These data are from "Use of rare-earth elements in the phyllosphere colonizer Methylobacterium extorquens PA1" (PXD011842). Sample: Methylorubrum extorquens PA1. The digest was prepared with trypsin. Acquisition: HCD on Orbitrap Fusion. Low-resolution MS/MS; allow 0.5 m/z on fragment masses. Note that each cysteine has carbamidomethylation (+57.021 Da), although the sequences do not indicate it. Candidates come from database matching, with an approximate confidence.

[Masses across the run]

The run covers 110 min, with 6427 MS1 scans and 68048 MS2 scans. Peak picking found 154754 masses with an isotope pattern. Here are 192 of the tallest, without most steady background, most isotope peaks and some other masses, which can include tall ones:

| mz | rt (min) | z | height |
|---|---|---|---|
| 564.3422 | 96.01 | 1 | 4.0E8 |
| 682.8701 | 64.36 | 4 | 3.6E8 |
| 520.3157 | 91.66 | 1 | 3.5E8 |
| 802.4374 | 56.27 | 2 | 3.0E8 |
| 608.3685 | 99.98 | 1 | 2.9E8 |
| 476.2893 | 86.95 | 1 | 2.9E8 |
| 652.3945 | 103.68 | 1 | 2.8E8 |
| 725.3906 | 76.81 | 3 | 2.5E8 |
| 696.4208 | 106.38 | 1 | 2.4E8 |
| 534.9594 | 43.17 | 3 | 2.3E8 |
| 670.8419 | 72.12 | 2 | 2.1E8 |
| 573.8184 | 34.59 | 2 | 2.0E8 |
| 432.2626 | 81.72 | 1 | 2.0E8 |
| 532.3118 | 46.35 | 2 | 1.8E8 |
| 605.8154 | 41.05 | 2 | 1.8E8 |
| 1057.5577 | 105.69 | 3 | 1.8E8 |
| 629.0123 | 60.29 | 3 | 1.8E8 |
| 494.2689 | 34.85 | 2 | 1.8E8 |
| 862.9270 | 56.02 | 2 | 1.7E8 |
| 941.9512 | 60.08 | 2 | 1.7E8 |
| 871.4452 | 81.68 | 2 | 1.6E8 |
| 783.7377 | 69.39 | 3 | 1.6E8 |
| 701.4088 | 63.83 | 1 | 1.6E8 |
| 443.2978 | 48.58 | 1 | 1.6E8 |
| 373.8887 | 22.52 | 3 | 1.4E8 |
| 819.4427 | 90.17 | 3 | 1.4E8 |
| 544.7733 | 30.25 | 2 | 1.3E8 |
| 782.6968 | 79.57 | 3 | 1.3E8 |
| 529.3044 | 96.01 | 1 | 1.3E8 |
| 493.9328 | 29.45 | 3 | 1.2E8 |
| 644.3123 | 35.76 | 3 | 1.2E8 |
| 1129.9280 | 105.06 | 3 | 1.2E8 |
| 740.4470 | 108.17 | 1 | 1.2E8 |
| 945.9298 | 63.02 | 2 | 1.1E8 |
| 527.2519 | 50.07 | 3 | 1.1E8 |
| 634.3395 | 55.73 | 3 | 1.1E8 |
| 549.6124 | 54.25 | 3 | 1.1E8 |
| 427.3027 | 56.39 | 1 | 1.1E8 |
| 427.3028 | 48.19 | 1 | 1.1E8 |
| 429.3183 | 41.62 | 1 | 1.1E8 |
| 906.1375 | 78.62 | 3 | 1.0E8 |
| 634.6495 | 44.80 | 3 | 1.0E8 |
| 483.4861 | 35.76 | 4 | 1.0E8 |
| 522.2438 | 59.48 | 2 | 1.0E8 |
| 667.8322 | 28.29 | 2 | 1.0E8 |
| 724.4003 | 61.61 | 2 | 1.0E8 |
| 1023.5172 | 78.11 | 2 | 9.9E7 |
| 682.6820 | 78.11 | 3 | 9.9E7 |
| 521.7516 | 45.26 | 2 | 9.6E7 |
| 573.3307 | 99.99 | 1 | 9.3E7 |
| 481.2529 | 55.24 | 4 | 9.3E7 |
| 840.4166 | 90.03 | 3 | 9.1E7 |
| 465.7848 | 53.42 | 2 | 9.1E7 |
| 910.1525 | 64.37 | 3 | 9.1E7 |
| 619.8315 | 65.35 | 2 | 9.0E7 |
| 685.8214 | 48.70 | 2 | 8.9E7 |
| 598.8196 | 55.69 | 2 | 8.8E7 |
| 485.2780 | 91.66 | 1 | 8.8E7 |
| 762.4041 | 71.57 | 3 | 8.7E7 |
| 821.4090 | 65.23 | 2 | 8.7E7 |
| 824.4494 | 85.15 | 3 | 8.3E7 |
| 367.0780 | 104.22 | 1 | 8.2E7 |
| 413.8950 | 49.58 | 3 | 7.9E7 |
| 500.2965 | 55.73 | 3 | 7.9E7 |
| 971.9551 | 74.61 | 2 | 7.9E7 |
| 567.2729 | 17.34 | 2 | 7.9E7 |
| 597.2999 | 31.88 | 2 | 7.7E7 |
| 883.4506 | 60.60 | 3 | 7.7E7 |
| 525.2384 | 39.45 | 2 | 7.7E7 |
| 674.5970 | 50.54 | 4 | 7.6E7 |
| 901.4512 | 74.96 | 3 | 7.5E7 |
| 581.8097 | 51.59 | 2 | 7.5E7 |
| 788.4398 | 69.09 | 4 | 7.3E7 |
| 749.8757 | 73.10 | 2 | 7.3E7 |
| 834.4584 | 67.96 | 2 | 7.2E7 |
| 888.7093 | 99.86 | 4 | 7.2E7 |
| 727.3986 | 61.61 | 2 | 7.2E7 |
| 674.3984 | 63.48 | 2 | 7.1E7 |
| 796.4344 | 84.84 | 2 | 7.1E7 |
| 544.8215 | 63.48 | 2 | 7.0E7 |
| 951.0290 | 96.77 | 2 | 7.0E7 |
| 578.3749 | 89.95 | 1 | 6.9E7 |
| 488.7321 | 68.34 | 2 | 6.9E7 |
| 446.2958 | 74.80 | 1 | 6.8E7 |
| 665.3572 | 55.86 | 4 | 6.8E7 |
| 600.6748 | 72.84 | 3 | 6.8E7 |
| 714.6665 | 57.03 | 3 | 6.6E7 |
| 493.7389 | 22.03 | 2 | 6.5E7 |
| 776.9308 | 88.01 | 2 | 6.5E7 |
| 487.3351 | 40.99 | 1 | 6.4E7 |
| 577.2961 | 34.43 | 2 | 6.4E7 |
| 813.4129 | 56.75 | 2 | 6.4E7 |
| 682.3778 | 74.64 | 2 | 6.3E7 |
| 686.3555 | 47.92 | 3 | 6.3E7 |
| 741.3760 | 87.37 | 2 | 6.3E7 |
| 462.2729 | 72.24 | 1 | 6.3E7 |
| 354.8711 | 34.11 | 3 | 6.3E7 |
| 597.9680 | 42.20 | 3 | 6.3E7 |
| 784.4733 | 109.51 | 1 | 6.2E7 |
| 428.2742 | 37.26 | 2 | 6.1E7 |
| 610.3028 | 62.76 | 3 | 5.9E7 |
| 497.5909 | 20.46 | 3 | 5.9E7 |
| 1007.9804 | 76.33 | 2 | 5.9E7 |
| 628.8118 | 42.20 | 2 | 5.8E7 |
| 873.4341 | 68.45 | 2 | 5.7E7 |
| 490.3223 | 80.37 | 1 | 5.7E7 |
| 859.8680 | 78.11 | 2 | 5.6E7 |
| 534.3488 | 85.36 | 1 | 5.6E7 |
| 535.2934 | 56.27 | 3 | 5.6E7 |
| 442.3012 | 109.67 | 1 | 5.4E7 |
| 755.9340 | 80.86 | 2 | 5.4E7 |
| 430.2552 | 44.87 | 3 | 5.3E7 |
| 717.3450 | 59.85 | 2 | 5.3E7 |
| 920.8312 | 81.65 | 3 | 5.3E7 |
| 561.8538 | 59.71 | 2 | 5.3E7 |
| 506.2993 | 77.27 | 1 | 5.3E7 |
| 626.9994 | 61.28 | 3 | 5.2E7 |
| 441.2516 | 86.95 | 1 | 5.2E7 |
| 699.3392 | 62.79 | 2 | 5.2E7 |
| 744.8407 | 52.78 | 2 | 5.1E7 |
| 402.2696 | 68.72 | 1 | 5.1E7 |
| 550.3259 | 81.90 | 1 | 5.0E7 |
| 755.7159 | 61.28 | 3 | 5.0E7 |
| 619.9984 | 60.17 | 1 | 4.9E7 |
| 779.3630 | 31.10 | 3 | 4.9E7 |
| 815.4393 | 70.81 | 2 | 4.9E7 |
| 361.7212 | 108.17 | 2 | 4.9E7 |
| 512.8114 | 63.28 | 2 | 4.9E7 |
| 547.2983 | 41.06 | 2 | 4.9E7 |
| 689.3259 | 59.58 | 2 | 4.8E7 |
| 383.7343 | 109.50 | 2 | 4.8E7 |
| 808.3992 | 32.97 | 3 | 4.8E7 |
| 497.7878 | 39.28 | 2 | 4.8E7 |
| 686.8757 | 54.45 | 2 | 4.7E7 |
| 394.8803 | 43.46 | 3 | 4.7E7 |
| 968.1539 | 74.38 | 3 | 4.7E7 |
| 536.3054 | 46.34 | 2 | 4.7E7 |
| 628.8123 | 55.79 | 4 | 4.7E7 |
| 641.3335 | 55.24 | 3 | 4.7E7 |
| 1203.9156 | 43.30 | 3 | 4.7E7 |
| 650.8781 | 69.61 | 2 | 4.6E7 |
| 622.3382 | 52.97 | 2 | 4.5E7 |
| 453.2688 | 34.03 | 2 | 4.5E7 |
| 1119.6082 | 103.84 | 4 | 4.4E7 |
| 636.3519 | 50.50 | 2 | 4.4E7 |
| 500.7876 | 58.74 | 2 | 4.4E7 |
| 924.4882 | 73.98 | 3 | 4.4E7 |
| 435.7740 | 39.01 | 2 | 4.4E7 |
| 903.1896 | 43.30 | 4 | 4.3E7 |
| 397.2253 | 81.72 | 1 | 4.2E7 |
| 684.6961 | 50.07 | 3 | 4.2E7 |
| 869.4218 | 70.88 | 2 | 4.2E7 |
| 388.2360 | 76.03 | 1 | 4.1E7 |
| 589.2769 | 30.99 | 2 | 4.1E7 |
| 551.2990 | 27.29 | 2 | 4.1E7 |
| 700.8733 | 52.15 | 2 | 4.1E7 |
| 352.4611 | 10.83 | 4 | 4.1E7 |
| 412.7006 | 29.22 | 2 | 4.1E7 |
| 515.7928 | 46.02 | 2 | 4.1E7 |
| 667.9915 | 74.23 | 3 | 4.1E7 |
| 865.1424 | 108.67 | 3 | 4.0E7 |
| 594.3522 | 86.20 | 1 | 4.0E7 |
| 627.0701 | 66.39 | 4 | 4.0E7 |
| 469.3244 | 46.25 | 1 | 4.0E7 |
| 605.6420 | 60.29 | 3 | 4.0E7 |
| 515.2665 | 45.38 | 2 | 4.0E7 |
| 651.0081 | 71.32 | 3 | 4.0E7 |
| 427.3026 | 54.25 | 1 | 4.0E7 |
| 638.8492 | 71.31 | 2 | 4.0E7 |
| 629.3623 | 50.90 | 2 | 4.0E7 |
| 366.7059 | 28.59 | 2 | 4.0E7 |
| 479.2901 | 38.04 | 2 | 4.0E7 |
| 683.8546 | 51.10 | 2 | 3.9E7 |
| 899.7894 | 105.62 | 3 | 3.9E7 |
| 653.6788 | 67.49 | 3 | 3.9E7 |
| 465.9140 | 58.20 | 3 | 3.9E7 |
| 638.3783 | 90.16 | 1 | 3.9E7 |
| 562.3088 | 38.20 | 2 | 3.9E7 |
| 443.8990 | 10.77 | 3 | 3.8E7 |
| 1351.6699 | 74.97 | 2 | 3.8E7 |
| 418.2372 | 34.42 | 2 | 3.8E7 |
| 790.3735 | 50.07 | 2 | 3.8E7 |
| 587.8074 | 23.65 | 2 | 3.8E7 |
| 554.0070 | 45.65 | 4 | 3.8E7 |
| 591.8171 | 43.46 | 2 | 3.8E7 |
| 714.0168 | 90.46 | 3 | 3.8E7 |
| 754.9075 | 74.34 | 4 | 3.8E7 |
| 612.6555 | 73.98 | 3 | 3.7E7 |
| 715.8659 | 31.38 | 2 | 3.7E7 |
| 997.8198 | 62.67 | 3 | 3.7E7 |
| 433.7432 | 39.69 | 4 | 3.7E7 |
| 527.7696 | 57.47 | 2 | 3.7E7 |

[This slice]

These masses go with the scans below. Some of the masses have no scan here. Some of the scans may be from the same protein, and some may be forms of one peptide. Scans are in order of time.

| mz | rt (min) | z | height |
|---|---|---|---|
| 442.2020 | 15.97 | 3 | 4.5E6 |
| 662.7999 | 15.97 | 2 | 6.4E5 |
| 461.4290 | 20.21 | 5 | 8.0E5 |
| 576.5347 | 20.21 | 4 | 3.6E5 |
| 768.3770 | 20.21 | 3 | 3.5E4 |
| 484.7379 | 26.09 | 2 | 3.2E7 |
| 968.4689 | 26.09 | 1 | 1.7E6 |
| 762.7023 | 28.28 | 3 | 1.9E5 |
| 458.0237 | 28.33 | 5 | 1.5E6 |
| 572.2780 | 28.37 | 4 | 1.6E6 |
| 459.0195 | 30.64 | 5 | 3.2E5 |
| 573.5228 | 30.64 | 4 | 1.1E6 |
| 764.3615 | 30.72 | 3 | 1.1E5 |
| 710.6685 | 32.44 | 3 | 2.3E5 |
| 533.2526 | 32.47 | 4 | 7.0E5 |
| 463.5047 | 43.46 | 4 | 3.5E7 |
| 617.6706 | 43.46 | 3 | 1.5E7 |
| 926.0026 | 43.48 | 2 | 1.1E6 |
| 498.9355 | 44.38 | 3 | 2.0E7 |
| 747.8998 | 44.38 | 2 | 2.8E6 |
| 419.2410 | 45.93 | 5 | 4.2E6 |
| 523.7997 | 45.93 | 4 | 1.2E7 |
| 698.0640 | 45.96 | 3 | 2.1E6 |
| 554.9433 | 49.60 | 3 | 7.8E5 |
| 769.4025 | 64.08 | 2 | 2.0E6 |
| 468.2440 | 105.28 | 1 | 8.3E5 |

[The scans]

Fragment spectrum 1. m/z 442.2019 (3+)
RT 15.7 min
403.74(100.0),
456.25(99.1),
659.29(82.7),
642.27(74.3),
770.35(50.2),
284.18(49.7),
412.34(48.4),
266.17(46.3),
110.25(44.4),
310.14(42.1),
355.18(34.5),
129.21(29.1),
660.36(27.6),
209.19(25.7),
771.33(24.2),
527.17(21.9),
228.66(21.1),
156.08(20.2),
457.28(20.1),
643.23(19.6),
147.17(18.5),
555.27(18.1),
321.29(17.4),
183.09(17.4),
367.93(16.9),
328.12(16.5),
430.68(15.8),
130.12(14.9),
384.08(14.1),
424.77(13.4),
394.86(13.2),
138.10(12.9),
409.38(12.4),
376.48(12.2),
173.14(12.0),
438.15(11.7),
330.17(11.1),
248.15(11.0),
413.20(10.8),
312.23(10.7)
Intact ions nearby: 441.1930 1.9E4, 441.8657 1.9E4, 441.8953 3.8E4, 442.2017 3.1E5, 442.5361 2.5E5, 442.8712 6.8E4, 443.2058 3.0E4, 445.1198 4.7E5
Fragment annotation:
mz,ion
110.25,imm H
147.17,y1
228.66,y4 2+ or y6 3+
266.17,y2-H2O
284.18,y2
355.18,y3
384.08,a3
456.25,y4
527.17,b4
555.27,y5
642.27,b5
643.23,b5 isotope
770.35,b6
771.33,b6 isotope
Candidates, best first:
  [Gln->pyro-Glu]-QYHDDQVTAHK - secure, 99%
From: DUF305 domain-containing protein (BK022_13360, A0A1S1P4R1, Methylorubrum extorquens)

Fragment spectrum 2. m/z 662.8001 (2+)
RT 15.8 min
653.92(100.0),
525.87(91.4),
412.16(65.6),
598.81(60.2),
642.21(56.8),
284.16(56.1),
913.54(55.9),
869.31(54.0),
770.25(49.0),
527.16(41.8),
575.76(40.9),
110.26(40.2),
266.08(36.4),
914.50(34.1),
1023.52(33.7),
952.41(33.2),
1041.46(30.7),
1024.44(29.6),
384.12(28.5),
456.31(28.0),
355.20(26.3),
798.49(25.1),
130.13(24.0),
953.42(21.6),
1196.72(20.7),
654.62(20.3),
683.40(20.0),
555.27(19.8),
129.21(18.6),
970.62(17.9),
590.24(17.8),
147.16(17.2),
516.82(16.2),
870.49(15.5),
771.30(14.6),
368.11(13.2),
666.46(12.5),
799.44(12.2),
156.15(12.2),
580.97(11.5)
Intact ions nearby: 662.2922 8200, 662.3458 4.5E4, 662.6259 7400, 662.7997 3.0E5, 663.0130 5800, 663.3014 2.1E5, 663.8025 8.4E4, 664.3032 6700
The same neutral mass as scan 1, at another charge and at about the same time. Recurring here: that scan's b4, b5, b6, y1, y2, y3, y4 and y5.
Fragment annotation:
mz,ion
110.26,imm H
130.13,y1-NH3
147.16,y1
266.08,y2-H2O
284.16,y2
355.20,y3
384.12,a3
412.16,b3
456.31,y4
516.82,y9-H2O 2+
525.87,y9 2+
527.16,b4
555.27,y5
642.21,b5
653.92,precursor-H2O 2+
654.62,precursor-NH3 2+
683.40,y6
770.25,b6
771.30,b6 isotope
798.49,y7
799.44,y7 isotope
869.31,b7
870.49,b7 isotope
913.54,y8
914.50,y8 isotope
952.41,b8-H2O
953.42,b8-H2O isotope
1041.46,b9
Candidates, best first:
  [Gln->pyro-Glu]-QYHDDQVTAHK - secure, 99%
From: DUF305 domain-containing protein (BK022_13360, A0A1S1P4R1, Methylorubrum extorquens)

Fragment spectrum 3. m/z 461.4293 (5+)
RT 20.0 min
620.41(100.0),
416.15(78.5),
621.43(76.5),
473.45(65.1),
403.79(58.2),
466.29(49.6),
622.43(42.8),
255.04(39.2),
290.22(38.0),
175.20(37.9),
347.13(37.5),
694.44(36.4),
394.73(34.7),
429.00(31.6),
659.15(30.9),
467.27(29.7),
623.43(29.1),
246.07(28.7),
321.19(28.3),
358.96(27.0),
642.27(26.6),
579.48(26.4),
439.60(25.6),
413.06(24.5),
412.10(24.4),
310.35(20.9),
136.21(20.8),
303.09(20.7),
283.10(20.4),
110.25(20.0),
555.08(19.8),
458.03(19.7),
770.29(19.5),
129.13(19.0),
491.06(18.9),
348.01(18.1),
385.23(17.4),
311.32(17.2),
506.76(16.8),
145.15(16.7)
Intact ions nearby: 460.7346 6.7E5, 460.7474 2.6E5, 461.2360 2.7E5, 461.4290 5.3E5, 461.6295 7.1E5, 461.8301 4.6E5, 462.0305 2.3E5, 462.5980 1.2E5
Fragment annotation:
mz,ion
110.25,imm H
136.21,imm Y
175.20,y1
290.22,y4 2+
303.09,y2
412.10,b3-NH3
416.15,y10 3+
458.03,precursor-H2O 5+
466.29,y3
473.45,y12 3+
491.06,y8 2+
555.08,y9 2+
579.48,y4
642.27,b5-NH3
659.15,y11 2+ or b5
694.44,y5
770.29,b6-NH3
Candidates, best first:
  QYHDDQVTAHKNATDLYKR - secure, 99%
From: DUF305 domain-containing protein (BK022_13360, A0A1S1P4R1, Methylorubrum extorquens)

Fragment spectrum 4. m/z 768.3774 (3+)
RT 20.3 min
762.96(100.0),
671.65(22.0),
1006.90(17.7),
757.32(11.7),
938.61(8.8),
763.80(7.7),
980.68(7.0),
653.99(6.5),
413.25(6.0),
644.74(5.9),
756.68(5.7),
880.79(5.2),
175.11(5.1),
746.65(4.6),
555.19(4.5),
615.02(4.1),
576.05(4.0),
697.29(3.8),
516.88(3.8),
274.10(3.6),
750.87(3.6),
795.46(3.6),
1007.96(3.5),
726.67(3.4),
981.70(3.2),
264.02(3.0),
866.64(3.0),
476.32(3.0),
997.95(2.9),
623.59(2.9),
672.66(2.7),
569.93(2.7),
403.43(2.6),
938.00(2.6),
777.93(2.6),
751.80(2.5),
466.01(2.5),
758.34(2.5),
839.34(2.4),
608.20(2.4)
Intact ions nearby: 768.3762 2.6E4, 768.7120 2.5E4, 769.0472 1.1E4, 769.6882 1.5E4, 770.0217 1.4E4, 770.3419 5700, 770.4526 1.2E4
Fragment annotation:
mz,ion
175.11,y1
274.10,b2-H2O
623.59,y10 2+
671.65,y17 3+
795.46,y6
866.64,y7
938.00,y16 2+
980.68,y8
981.70,y8 isotope
1006.90,y17 2+
Candidates, best first:
  QYHDDQVTAHKNATDLYKR - secure, 99%
From: DUF305 domain-containing protein (BK022_13360, A0A1S1P4R1, Methylorubrum extorquens)

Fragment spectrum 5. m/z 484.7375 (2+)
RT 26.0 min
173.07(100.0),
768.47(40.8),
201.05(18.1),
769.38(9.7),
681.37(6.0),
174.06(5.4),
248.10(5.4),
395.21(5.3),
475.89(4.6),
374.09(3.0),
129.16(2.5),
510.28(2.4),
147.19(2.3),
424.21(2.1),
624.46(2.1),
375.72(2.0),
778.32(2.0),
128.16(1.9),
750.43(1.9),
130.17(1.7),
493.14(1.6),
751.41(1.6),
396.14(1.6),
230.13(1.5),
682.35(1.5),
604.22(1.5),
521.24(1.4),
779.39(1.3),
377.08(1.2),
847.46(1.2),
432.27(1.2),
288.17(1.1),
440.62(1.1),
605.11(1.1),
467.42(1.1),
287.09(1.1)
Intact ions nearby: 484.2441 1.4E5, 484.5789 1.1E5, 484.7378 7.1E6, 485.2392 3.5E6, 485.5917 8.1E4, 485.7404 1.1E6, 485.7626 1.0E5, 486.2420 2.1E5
Fragment annotation:
mz,ion
129.16,y1-H2O
147.19,y1
173.07,a2
201.05,b2
248.10,y2
375.72,y7-H2O 2+
395.21,y3
396.14,y3 isotope
475.89,precursor-H2O 2+
510.28,y4
624.46,y5
681.37,y6
682.35,y6 isotope
768.47,y7
769.38,y7 isotope
Candidates, best first:
  SLSGNDFTK - secure, 99%
From: DUF305 domain-containing protein (BK022_13360, A0A1S1P4R1, Methylorubrum extorquens)

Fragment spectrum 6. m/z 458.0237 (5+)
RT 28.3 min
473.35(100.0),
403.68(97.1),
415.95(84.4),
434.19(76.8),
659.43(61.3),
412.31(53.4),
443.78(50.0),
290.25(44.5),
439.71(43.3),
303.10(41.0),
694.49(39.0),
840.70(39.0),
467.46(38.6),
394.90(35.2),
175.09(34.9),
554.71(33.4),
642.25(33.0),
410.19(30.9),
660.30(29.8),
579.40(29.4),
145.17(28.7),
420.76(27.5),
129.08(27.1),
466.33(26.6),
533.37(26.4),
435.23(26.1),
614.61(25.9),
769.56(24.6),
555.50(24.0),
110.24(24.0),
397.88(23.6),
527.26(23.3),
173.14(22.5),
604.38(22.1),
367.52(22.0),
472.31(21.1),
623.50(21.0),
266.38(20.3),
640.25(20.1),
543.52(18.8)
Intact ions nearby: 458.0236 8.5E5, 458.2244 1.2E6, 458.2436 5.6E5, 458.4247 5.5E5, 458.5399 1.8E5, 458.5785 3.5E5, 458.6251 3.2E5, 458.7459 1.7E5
Relative to scan 3, the neutral mass is about 17.03 Da lighter. The peaks in common include that scan's y2, y3, y4, y4 2+, y5, y9 2+, y10 3+ and y12 3+.
Fragment annotation:
mz,ion
110.24,imm H
175.09,y1
290.25,y4 2+
303.10,y2
412.31,b3
415.95,y10 3+
439.71,y11 3+
466.33,y3
473.35,y12 3+
527.26,b4
554.71,y9 2+
579.40,y4
614.61,y10-H2O 2+
623.50,y10 2+
642.25,b5
694.49,y5
Candidates, best first:
  [Gln->pyro-Glu]-QYHDDQVTAHKNATDLYKR - secure, 99%
From: DUF305 domain-containing protein (BK022_13360, A0A1S1P4R1, Methylorubrum extorquens)

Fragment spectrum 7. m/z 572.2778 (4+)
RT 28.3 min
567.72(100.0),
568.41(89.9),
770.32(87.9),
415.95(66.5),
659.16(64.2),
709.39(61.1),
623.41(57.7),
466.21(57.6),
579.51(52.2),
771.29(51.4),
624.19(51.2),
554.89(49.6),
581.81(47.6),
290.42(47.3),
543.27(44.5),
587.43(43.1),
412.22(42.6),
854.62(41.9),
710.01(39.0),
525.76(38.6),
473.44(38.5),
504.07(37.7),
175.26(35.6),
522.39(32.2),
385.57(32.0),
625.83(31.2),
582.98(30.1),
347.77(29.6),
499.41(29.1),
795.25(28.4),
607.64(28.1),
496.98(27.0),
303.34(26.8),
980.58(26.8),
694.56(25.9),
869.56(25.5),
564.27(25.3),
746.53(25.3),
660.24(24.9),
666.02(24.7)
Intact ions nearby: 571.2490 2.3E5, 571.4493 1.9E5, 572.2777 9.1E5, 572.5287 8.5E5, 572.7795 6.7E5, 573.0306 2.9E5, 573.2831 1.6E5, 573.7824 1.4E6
Same neutral mass as scan 6, at another charge and at about the same time. Recurring here: that scan's y3, y4, y4 2+, y5, y9 2+, y10 2+, y10 3+ and y12 3+.
Fragment annotation:
mz,ion
175.26,y1
290.42,y4 2+
303.34,y2
347.77,y5 2+
412.22,b3
415.95,y10 3+
466.21,y3
473.44,y12 3+
554.89,y9 2+
579.51,y4
587.43,y15 3+
607.64,b16 3+
623.41,y10 2+
625.83,y16 3+
659.16,y11 2+
694.56,y5
709.39,y12 2+
746.53,b13 2+
770.32,b6
771.29,b6 isotope
795.25,y6
854.62,b15 2+
869.56,b7
980.58,y8
Candidates, best first:
  [Gln->pyro-Glu]-QYHDDQVTAHKNATDLYKR - secure, 99%
From: DUF305 domain-containing protein (BK022_13360, A0A1S1P4R1, Methylorubrum extorquens)

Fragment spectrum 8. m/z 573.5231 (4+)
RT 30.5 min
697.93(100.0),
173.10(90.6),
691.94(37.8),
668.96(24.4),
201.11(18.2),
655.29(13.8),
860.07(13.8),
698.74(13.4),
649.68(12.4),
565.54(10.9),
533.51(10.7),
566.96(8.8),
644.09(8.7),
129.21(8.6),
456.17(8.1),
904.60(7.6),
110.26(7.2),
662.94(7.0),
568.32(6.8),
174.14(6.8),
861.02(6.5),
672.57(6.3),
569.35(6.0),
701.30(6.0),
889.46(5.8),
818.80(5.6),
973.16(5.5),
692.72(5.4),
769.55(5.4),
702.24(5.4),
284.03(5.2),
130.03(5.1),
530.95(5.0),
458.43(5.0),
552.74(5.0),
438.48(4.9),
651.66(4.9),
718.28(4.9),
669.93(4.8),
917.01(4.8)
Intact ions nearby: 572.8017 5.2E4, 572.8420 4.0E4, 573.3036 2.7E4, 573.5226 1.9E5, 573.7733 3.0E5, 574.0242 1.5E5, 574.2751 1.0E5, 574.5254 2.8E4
Fragment annotation:
mz,ion
110.26,imm H
129.21,y1-H2O
173.10,a2
201.11,b2
284.03,y2
456.17,y4
649.68,y16 3+
668.96,y17 3+
691.94,y18-H2O 3+
697.93,y18 3+
917.01,y15 2+
Candidates, best first:
  SLSGNDFTKQYHDDQVTAHK - probable, 90%
From: DUF305 domain-containing protein (BK022_13360, A0A1S1P4R1, Methylorubrum extorquens)

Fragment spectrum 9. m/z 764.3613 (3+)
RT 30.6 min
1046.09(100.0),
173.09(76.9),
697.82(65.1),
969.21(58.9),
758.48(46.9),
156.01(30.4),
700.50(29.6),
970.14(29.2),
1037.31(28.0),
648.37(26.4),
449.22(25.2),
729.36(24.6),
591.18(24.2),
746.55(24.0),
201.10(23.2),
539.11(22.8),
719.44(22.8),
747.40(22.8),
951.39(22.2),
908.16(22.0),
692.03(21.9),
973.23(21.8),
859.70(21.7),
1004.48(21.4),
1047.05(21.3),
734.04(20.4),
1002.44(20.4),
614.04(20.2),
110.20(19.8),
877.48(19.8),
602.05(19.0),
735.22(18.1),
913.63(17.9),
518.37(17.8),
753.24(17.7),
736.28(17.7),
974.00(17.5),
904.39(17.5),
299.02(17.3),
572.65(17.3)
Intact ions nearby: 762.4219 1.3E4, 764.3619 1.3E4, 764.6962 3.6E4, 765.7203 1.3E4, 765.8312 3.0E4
Fragment annotation:
mz,ion
110.20,imm H
173.09,a2
201.10,b2
697.82,y18 3+
758.48,precursor-H2O 3+
859.70,y14 2+
908.16,y15-H2O 2+
913.63,y8
969.21,b17 2+
1002.44,y17 2+
1004.48,b18 2+
1046.09,y18 2+
Candidates, best first:
  SLSGNDFTKQYHDDQVTAHK - probable, 90%
From: DUF305 domain-containing protein (BK022_13360, A0A1S1P4R1, Methylorubrum extorquens)

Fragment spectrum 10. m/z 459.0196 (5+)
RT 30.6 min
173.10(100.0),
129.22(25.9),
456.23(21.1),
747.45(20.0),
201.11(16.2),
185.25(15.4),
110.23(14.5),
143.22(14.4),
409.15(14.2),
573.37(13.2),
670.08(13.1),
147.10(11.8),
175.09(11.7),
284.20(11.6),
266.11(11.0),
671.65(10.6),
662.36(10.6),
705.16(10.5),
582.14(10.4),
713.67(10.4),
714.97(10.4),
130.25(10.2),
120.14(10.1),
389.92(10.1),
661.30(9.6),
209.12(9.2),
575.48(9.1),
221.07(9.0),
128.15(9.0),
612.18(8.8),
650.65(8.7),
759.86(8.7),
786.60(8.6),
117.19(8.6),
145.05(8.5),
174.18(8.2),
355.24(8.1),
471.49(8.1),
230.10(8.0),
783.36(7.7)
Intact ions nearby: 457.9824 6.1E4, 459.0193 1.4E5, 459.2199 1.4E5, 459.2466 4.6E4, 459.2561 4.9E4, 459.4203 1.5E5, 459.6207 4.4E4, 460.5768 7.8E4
Same neutral mass as scan 8, at another charge and at about the same time. The peaks in common include that scan's b2, y2 and y4.
Fragment annotation:
mz,ion
110.23,imm H
120.14,imm F
147.10,y1
173.10,a2
201.11,b2
266.11,y2-H2O
284.20,y2
355.24,y3
456.23,y4
671.65,y11 2+
747.45,b13 2+
Candidates, best first:
  SLSGNDFTKQYHDDQVTAHK - probable, 90%
From: DUF305 domain-containing protein (BK022_13360, A0A1S1P4R1, Methylorubrum extorquens)

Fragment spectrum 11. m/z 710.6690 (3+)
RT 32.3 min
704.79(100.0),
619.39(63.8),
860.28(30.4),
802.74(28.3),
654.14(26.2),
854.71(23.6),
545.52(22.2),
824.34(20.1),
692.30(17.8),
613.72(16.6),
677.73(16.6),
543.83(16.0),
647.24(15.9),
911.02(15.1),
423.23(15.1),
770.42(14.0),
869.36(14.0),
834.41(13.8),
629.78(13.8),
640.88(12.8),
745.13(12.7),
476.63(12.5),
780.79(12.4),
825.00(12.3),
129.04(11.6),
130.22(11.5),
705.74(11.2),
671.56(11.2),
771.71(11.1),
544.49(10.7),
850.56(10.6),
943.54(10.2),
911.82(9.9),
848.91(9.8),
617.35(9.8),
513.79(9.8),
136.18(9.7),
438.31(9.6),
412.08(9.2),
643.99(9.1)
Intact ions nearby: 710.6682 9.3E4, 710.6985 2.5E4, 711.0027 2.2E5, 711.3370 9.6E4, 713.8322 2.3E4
Compared with scan 7, this peptide measures about 156.10 Da lighter. The peaks in common include that scan's b3, b6, b7 and b15 2+. Shifted by that mass, divided by the ion's charge: scan 7's y4 to 423.23 (y3 here), y8 to 824.34 (y7 here), y10 2+ to 545.52 (y9 2+ here).
Fragment annotation:
mz,ion
136.18,imm Y
412.08,b3
423.23,y3
545.52,y9 2+
619.39,y16 3+
654.14,b11 2+
692.30,y6-H2O
704.79,precursor-H2O 3+
745.13,y13 2+
770.42,b6
802.74,y14 2+
824.34,y7
854.71,b15 2+
860.28,y15 2+
869.36,b7
911.02,b16 2+
Candidates, best first:
  [Gln->pyro-Glu]-QYHDDQVTAHKNATDLYK - secure, 99%
From: DUF305 domain-containing protein (BK022_13360, A0A1S1P4R1, Methylorubrum extorquens)

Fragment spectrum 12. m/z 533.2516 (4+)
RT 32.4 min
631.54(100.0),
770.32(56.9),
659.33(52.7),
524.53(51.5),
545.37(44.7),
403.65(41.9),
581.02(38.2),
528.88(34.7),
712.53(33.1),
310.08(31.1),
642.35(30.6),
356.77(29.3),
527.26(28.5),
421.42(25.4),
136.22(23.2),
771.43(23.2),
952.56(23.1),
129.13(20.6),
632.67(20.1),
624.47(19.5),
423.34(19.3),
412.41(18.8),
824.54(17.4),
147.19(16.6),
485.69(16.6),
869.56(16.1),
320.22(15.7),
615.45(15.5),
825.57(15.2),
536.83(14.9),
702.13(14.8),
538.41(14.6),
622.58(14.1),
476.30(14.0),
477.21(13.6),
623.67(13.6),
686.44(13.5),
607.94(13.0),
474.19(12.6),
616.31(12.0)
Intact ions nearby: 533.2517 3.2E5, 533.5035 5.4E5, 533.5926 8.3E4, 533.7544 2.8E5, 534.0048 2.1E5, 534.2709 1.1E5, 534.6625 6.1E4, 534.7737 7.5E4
Same neutral mass as scan 11, at another charge and at about the same time. Shared peaks include that scan's b6, b7, y3, y7 and y9 2+.
Fragment annotation:
mz,ion
129.13,y1-H2O
136.22,imm Y
147.19,y1
310.08,y2
320.22,y5 2+
421.42,y11 3+
423.34,y3
485.69,b8 2+
527.26,b4
528.88,precursor-H2O 4+
538.41,y4
545.37,y9 2+
581.02,y10 2+
607.94,b16 3+
622.58,y11-H2O 2+
631.54,y11 2+
642.35,b5
702.13,b12-H2O 2+
770.32,b6
771.43,b6 isotope
824.54,y7
869.56,b7
952.56,y8
Candidates, best first:
  [Gln->pyro-Glu]-QYHDDQVTAHKNATDLYK - secure, 99%
From: DUF305 domain-containing protein (BK022_13360, A0A1S1P4R1, Methylorubrum extorquens)

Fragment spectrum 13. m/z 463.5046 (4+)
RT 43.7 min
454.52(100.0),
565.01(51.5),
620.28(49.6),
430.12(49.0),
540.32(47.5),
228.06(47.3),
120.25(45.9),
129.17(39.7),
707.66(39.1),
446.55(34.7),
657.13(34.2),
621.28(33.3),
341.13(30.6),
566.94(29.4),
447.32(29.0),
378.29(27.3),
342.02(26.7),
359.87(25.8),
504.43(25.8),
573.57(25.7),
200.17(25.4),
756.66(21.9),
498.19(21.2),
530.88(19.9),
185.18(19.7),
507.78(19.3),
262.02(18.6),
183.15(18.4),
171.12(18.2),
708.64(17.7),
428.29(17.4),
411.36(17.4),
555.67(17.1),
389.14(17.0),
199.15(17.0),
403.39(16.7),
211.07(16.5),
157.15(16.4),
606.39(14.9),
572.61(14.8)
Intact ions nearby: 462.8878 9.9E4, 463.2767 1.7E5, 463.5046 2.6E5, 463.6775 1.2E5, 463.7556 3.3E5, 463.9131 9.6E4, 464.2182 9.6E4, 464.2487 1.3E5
Fragment annotation:
mz,ion
129.17,y1-H2O
200.17,a2
211.07,b2-NH3
228.06,b2
262.02,y2
341.13,b3
359.87,y6 2+
428.29,y7 2+
454.52,b9-H2O 2+
504.43,y14 3+
530.88,b15 3+
565.01,y10 2+
657.13,y12 2+
707.66,y13 2+
Candidates, best first:
  LNLPTALDSAHQSKLDK - secure, 99%
From: DUF305 domain-containing protein (BK022_13360, A0A1S1P4R1, Methylorubrum extorquens)

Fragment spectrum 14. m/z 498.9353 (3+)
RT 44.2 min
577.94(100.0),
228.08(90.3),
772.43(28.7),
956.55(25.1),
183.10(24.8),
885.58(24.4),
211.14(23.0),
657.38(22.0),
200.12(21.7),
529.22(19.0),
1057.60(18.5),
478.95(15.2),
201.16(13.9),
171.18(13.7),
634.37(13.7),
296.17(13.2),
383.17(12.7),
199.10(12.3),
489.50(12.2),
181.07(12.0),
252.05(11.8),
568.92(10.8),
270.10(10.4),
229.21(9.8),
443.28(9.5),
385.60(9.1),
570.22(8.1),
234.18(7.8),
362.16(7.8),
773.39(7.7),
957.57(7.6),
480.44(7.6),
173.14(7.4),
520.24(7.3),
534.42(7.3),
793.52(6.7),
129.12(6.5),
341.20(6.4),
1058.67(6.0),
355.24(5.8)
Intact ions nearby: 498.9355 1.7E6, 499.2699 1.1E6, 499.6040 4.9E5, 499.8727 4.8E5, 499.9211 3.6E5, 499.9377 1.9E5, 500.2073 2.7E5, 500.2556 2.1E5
Relative to scan 13, this peptide measures about 356.21 Da lighter. The peaks in common include that scan's b2 and b3. Moved by the same mass, divided by the ion's charge: scan 13's y12 2+ to 478.95 (y9 2+ here), y13 2+ to 529.22 (y10 2+ here), y14 3+ to 385.60 (y11 3+ here).
Fragment annotation:
mz,ion
129.12,y1-H2O
171.18,b3 2+
200.12,a2
211.14,b2-NH3
228.08,b2
234.18,y2
296.17,y8 3+
341.20,b3
385.60,y11 3+
443.28,y8 2+
478.95,y9 2+
520.24,y10-H2O 2+
529.22,y10 2+
568.92,y11-H2O 2+
570.22,y5
577.94,y11 2+
634.37,y12 2+
657.38,y6
772.43,y7
773.39,y7 isotope
885.58,y8
956.55,y9
957.57,y9 isotope
1057.60,y10
1058.67,y10 isotope
Candidates, best first:
  LNLPTALDSAHQSK - secure, 99%
From: DUF305 domain-containing protein (BK022_13360, A0A1S1P4R1, Methylorubrum extorquens)

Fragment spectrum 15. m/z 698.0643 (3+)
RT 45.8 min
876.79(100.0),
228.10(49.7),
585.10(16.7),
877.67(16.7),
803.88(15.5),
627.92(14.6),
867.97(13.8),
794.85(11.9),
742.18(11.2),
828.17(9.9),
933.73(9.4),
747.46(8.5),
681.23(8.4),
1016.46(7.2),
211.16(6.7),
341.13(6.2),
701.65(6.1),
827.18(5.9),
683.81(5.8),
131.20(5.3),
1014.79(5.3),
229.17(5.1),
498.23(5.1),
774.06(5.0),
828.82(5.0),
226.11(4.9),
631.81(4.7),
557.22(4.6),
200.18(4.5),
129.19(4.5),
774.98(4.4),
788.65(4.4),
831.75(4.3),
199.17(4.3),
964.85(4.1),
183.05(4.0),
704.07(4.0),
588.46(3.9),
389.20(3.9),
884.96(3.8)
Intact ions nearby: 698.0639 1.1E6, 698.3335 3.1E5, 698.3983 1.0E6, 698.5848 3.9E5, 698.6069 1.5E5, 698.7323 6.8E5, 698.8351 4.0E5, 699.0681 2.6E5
Against scan 13, this peptide measures about 241.18 Da heavier. Shared peaks include scan 13's b2 and b3. Shifted by that mass, divided by the ion's charge: scan 13's y13 2+ to 828.17 (y15 2+ here).
Fragment annotation:
mz,ion
129.19,y1-H2O
200.18,a2
211.16,b2-NH3
228.10,b2
341.13,b3
627.92,y11 2+
742.18,y13 2+
828.17,y15 2+
867.97,y16-NH3 2+ or y16-H2O 2+
876.79,y16 2+
Candidates, best first:
  LNLPTALDSAHQSKLDKLK - probable, 90%
From: DUF305 domain-containing protein (BK022_13360, A0A1S1P4R1, Methylorubrum extorquens)

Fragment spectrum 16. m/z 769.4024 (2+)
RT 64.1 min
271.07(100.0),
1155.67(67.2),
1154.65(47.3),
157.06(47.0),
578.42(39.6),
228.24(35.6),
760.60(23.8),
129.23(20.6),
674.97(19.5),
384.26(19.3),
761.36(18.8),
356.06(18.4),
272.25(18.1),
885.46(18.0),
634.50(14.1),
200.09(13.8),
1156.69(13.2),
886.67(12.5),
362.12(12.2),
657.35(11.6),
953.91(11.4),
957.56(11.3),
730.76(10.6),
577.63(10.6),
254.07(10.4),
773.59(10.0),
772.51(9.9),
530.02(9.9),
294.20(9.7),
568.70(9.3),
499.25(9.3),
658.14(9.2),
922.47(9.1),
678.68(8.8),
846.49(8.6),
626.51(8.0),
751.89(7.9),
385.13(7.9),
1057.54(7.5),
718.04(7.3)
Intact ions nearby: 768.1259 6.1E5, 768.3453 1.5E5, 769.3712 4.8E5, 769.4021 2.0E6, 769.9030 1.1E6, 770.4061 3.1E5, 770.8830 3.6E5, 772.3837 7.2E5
Against scan 14, the neutral mass is about 43.01 Da heavier. The peaks in common include scan 14's y6, y7, y8, y10 and y12 2+. Shifted by that mass: that scan's b2 to 271.07, b3 to 384.26.
Fragment annotation:
mz,ion
129.23,a1 or y1-H2O
157.06,b1
254.07,b2-NH3
271.07,b2
362.12,y3
384.26,b3
499.25,y4
634.50,y12 2+
657.35,y6
760.60,precursor-H2O 2+
772.51,y7
885.46,y8
1057.54,y10
1154.65,y11
Candidates, best first:
  [Carbamyl]-LNLPTALDSAHQSK - favoured, 80%
From: DUF305 domain-containing protein (BK022_13360, A0A1S1P4R1, Methylorubrum extorquens), if the peptide is right

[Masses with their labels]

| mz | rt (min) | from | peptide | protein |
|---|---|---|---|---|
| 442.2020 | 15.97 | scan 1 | [Gln->pyro-Glu]-QYHDDQVTAHK | DUF305 domain-containing protein (A0A1S1P4R1) |
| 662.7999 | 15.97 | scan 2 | [Gln->pyro-Glu]-QYHDDQVTAHK | DUF305 domain-containing protein (A0A1S1P4R1) |
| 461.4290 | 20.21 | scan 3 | QYHDDQVTAHKNATDLYKR | DUF305 domain-containing protein (A0A1S1P4R1) |
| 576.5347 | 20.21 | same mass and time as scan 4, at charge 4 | QYHDDQVTAHKNATDLYKR | DUF305 domain-containing protein (A0A1S1P4R1) |
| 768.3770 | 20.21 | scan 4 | QYHDDQVTAHKNATDLYKR | DUF305 domain-containing protein (A0A1S1P4R1) |
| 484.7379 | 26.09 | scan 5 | SLSGNDFTK | DUF305 domain-containing protein (A0A1S1P4R1) |
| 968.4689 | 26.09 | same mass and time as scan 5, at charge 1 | SLSGNDFTK | DUF305 domain-containing protein (A0A1S1P4R1) |
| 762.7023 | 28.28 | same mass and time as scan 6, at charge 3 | [Gln->pyro-Glu]-QYHDDQVTAHKNATDLYKR | DUF305 domain-containing protein (A0A1S1P4R1) |
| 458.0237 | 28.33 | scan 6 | [Gln->pyro-Glu]-QYHDDQVTAHKNATDLYKR | DUF305 domain-containing protein (A0A1S1P4R1) |
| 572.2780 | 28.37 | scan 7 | [Gln->pyro-Glu]-QYHDDQVTAHKNATDLYKR | DUF305 domain-containing protein (A0A1S1P4R1) |
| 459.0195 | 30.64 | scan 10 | SLSGNDFTKQYHDDQVTAHK | DUF305 domain-containing protein (A0A1S1P4R1) |
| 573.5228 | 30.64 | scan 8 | SLSGNDFTKQYHDDQVTAHK | DUF305 domain-containing protein (A0A1S1P4R1) |
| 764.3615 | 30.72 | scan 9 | SLSGNDFTKQYHDDQVTAHK | DUF305 domain-containing protein (A0A1S1P4R1) |
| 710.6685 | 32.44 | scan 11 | [Gln->pyro-Glu]-QYHDDQVTAHKNATDLYK | DUF305 domain-containing protein (A0A1S1P4R1) |
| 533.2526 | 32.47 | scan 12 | [Gln->pyro-Glu]-QYHDDQVTAHKNATDLYK | DUF305 domain-containing protein (A0A1S1P4R1) |
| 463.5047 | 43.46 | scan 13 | LNLPTALDSAHQSKLDK | DUF305 domain-containing protein (A0A1S1P4R1) |
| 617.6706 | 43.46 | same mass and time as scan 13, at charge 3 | LNLPTALDSAHQSKLDK | DUF305 domain-containing protein (A0A1S1P4R1) |
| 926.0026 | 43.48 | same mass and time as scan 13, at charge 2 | LNLPTALDSAHQSKLDK | DUF305 domain-containing protein (A0A1S1P4R1) |
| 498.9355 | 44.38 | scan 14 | LNLPTALDSAHQSK | DUF305 domain-containing protein (A0A1S1P4R1) |
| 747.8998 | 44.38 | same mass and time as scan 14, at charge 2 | LNLPTALDSAHQSK | DUF305 domain-containing protein (A0A1S1P4R1) |
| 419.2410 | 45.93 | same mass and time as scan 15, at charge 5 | LNLPTALDSAHQSKLDKLK | DUF305 domain-containing protein (A0A1S1P4R1) |
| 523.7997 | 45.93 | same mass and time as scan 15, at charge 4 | LNLPTALDSAHQSKLDKLK | DUF305 domain-containing protein (A0A1S1P4R1) |
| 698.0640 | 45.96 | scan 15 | LNLPTALDSAHQSKLDKLK | DUF305 domain-containing protein (A0A1S1P4R1) |
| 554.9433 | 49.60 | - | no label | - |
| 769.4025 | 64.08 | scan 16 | [Carbamyl]-LNLPTALDSAHQSK (uncertain) | DUF305 domain-containing protein (A0A1S1P4R1), if the peptide is right |
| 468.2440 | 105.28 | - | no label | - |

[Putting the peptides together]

- Scans 1, 2, 3, 4, 5, 6, 7, 8, 9, 10, 11, 12, 13, 14 and 15: 8 peptides of DUF305 domain-containing protein (BK022_13360, A0A1S1P4R1, Methylorubrum extorquens). These scans cover residues 100-146 of its 181 residues. Scan 16 may belong here too.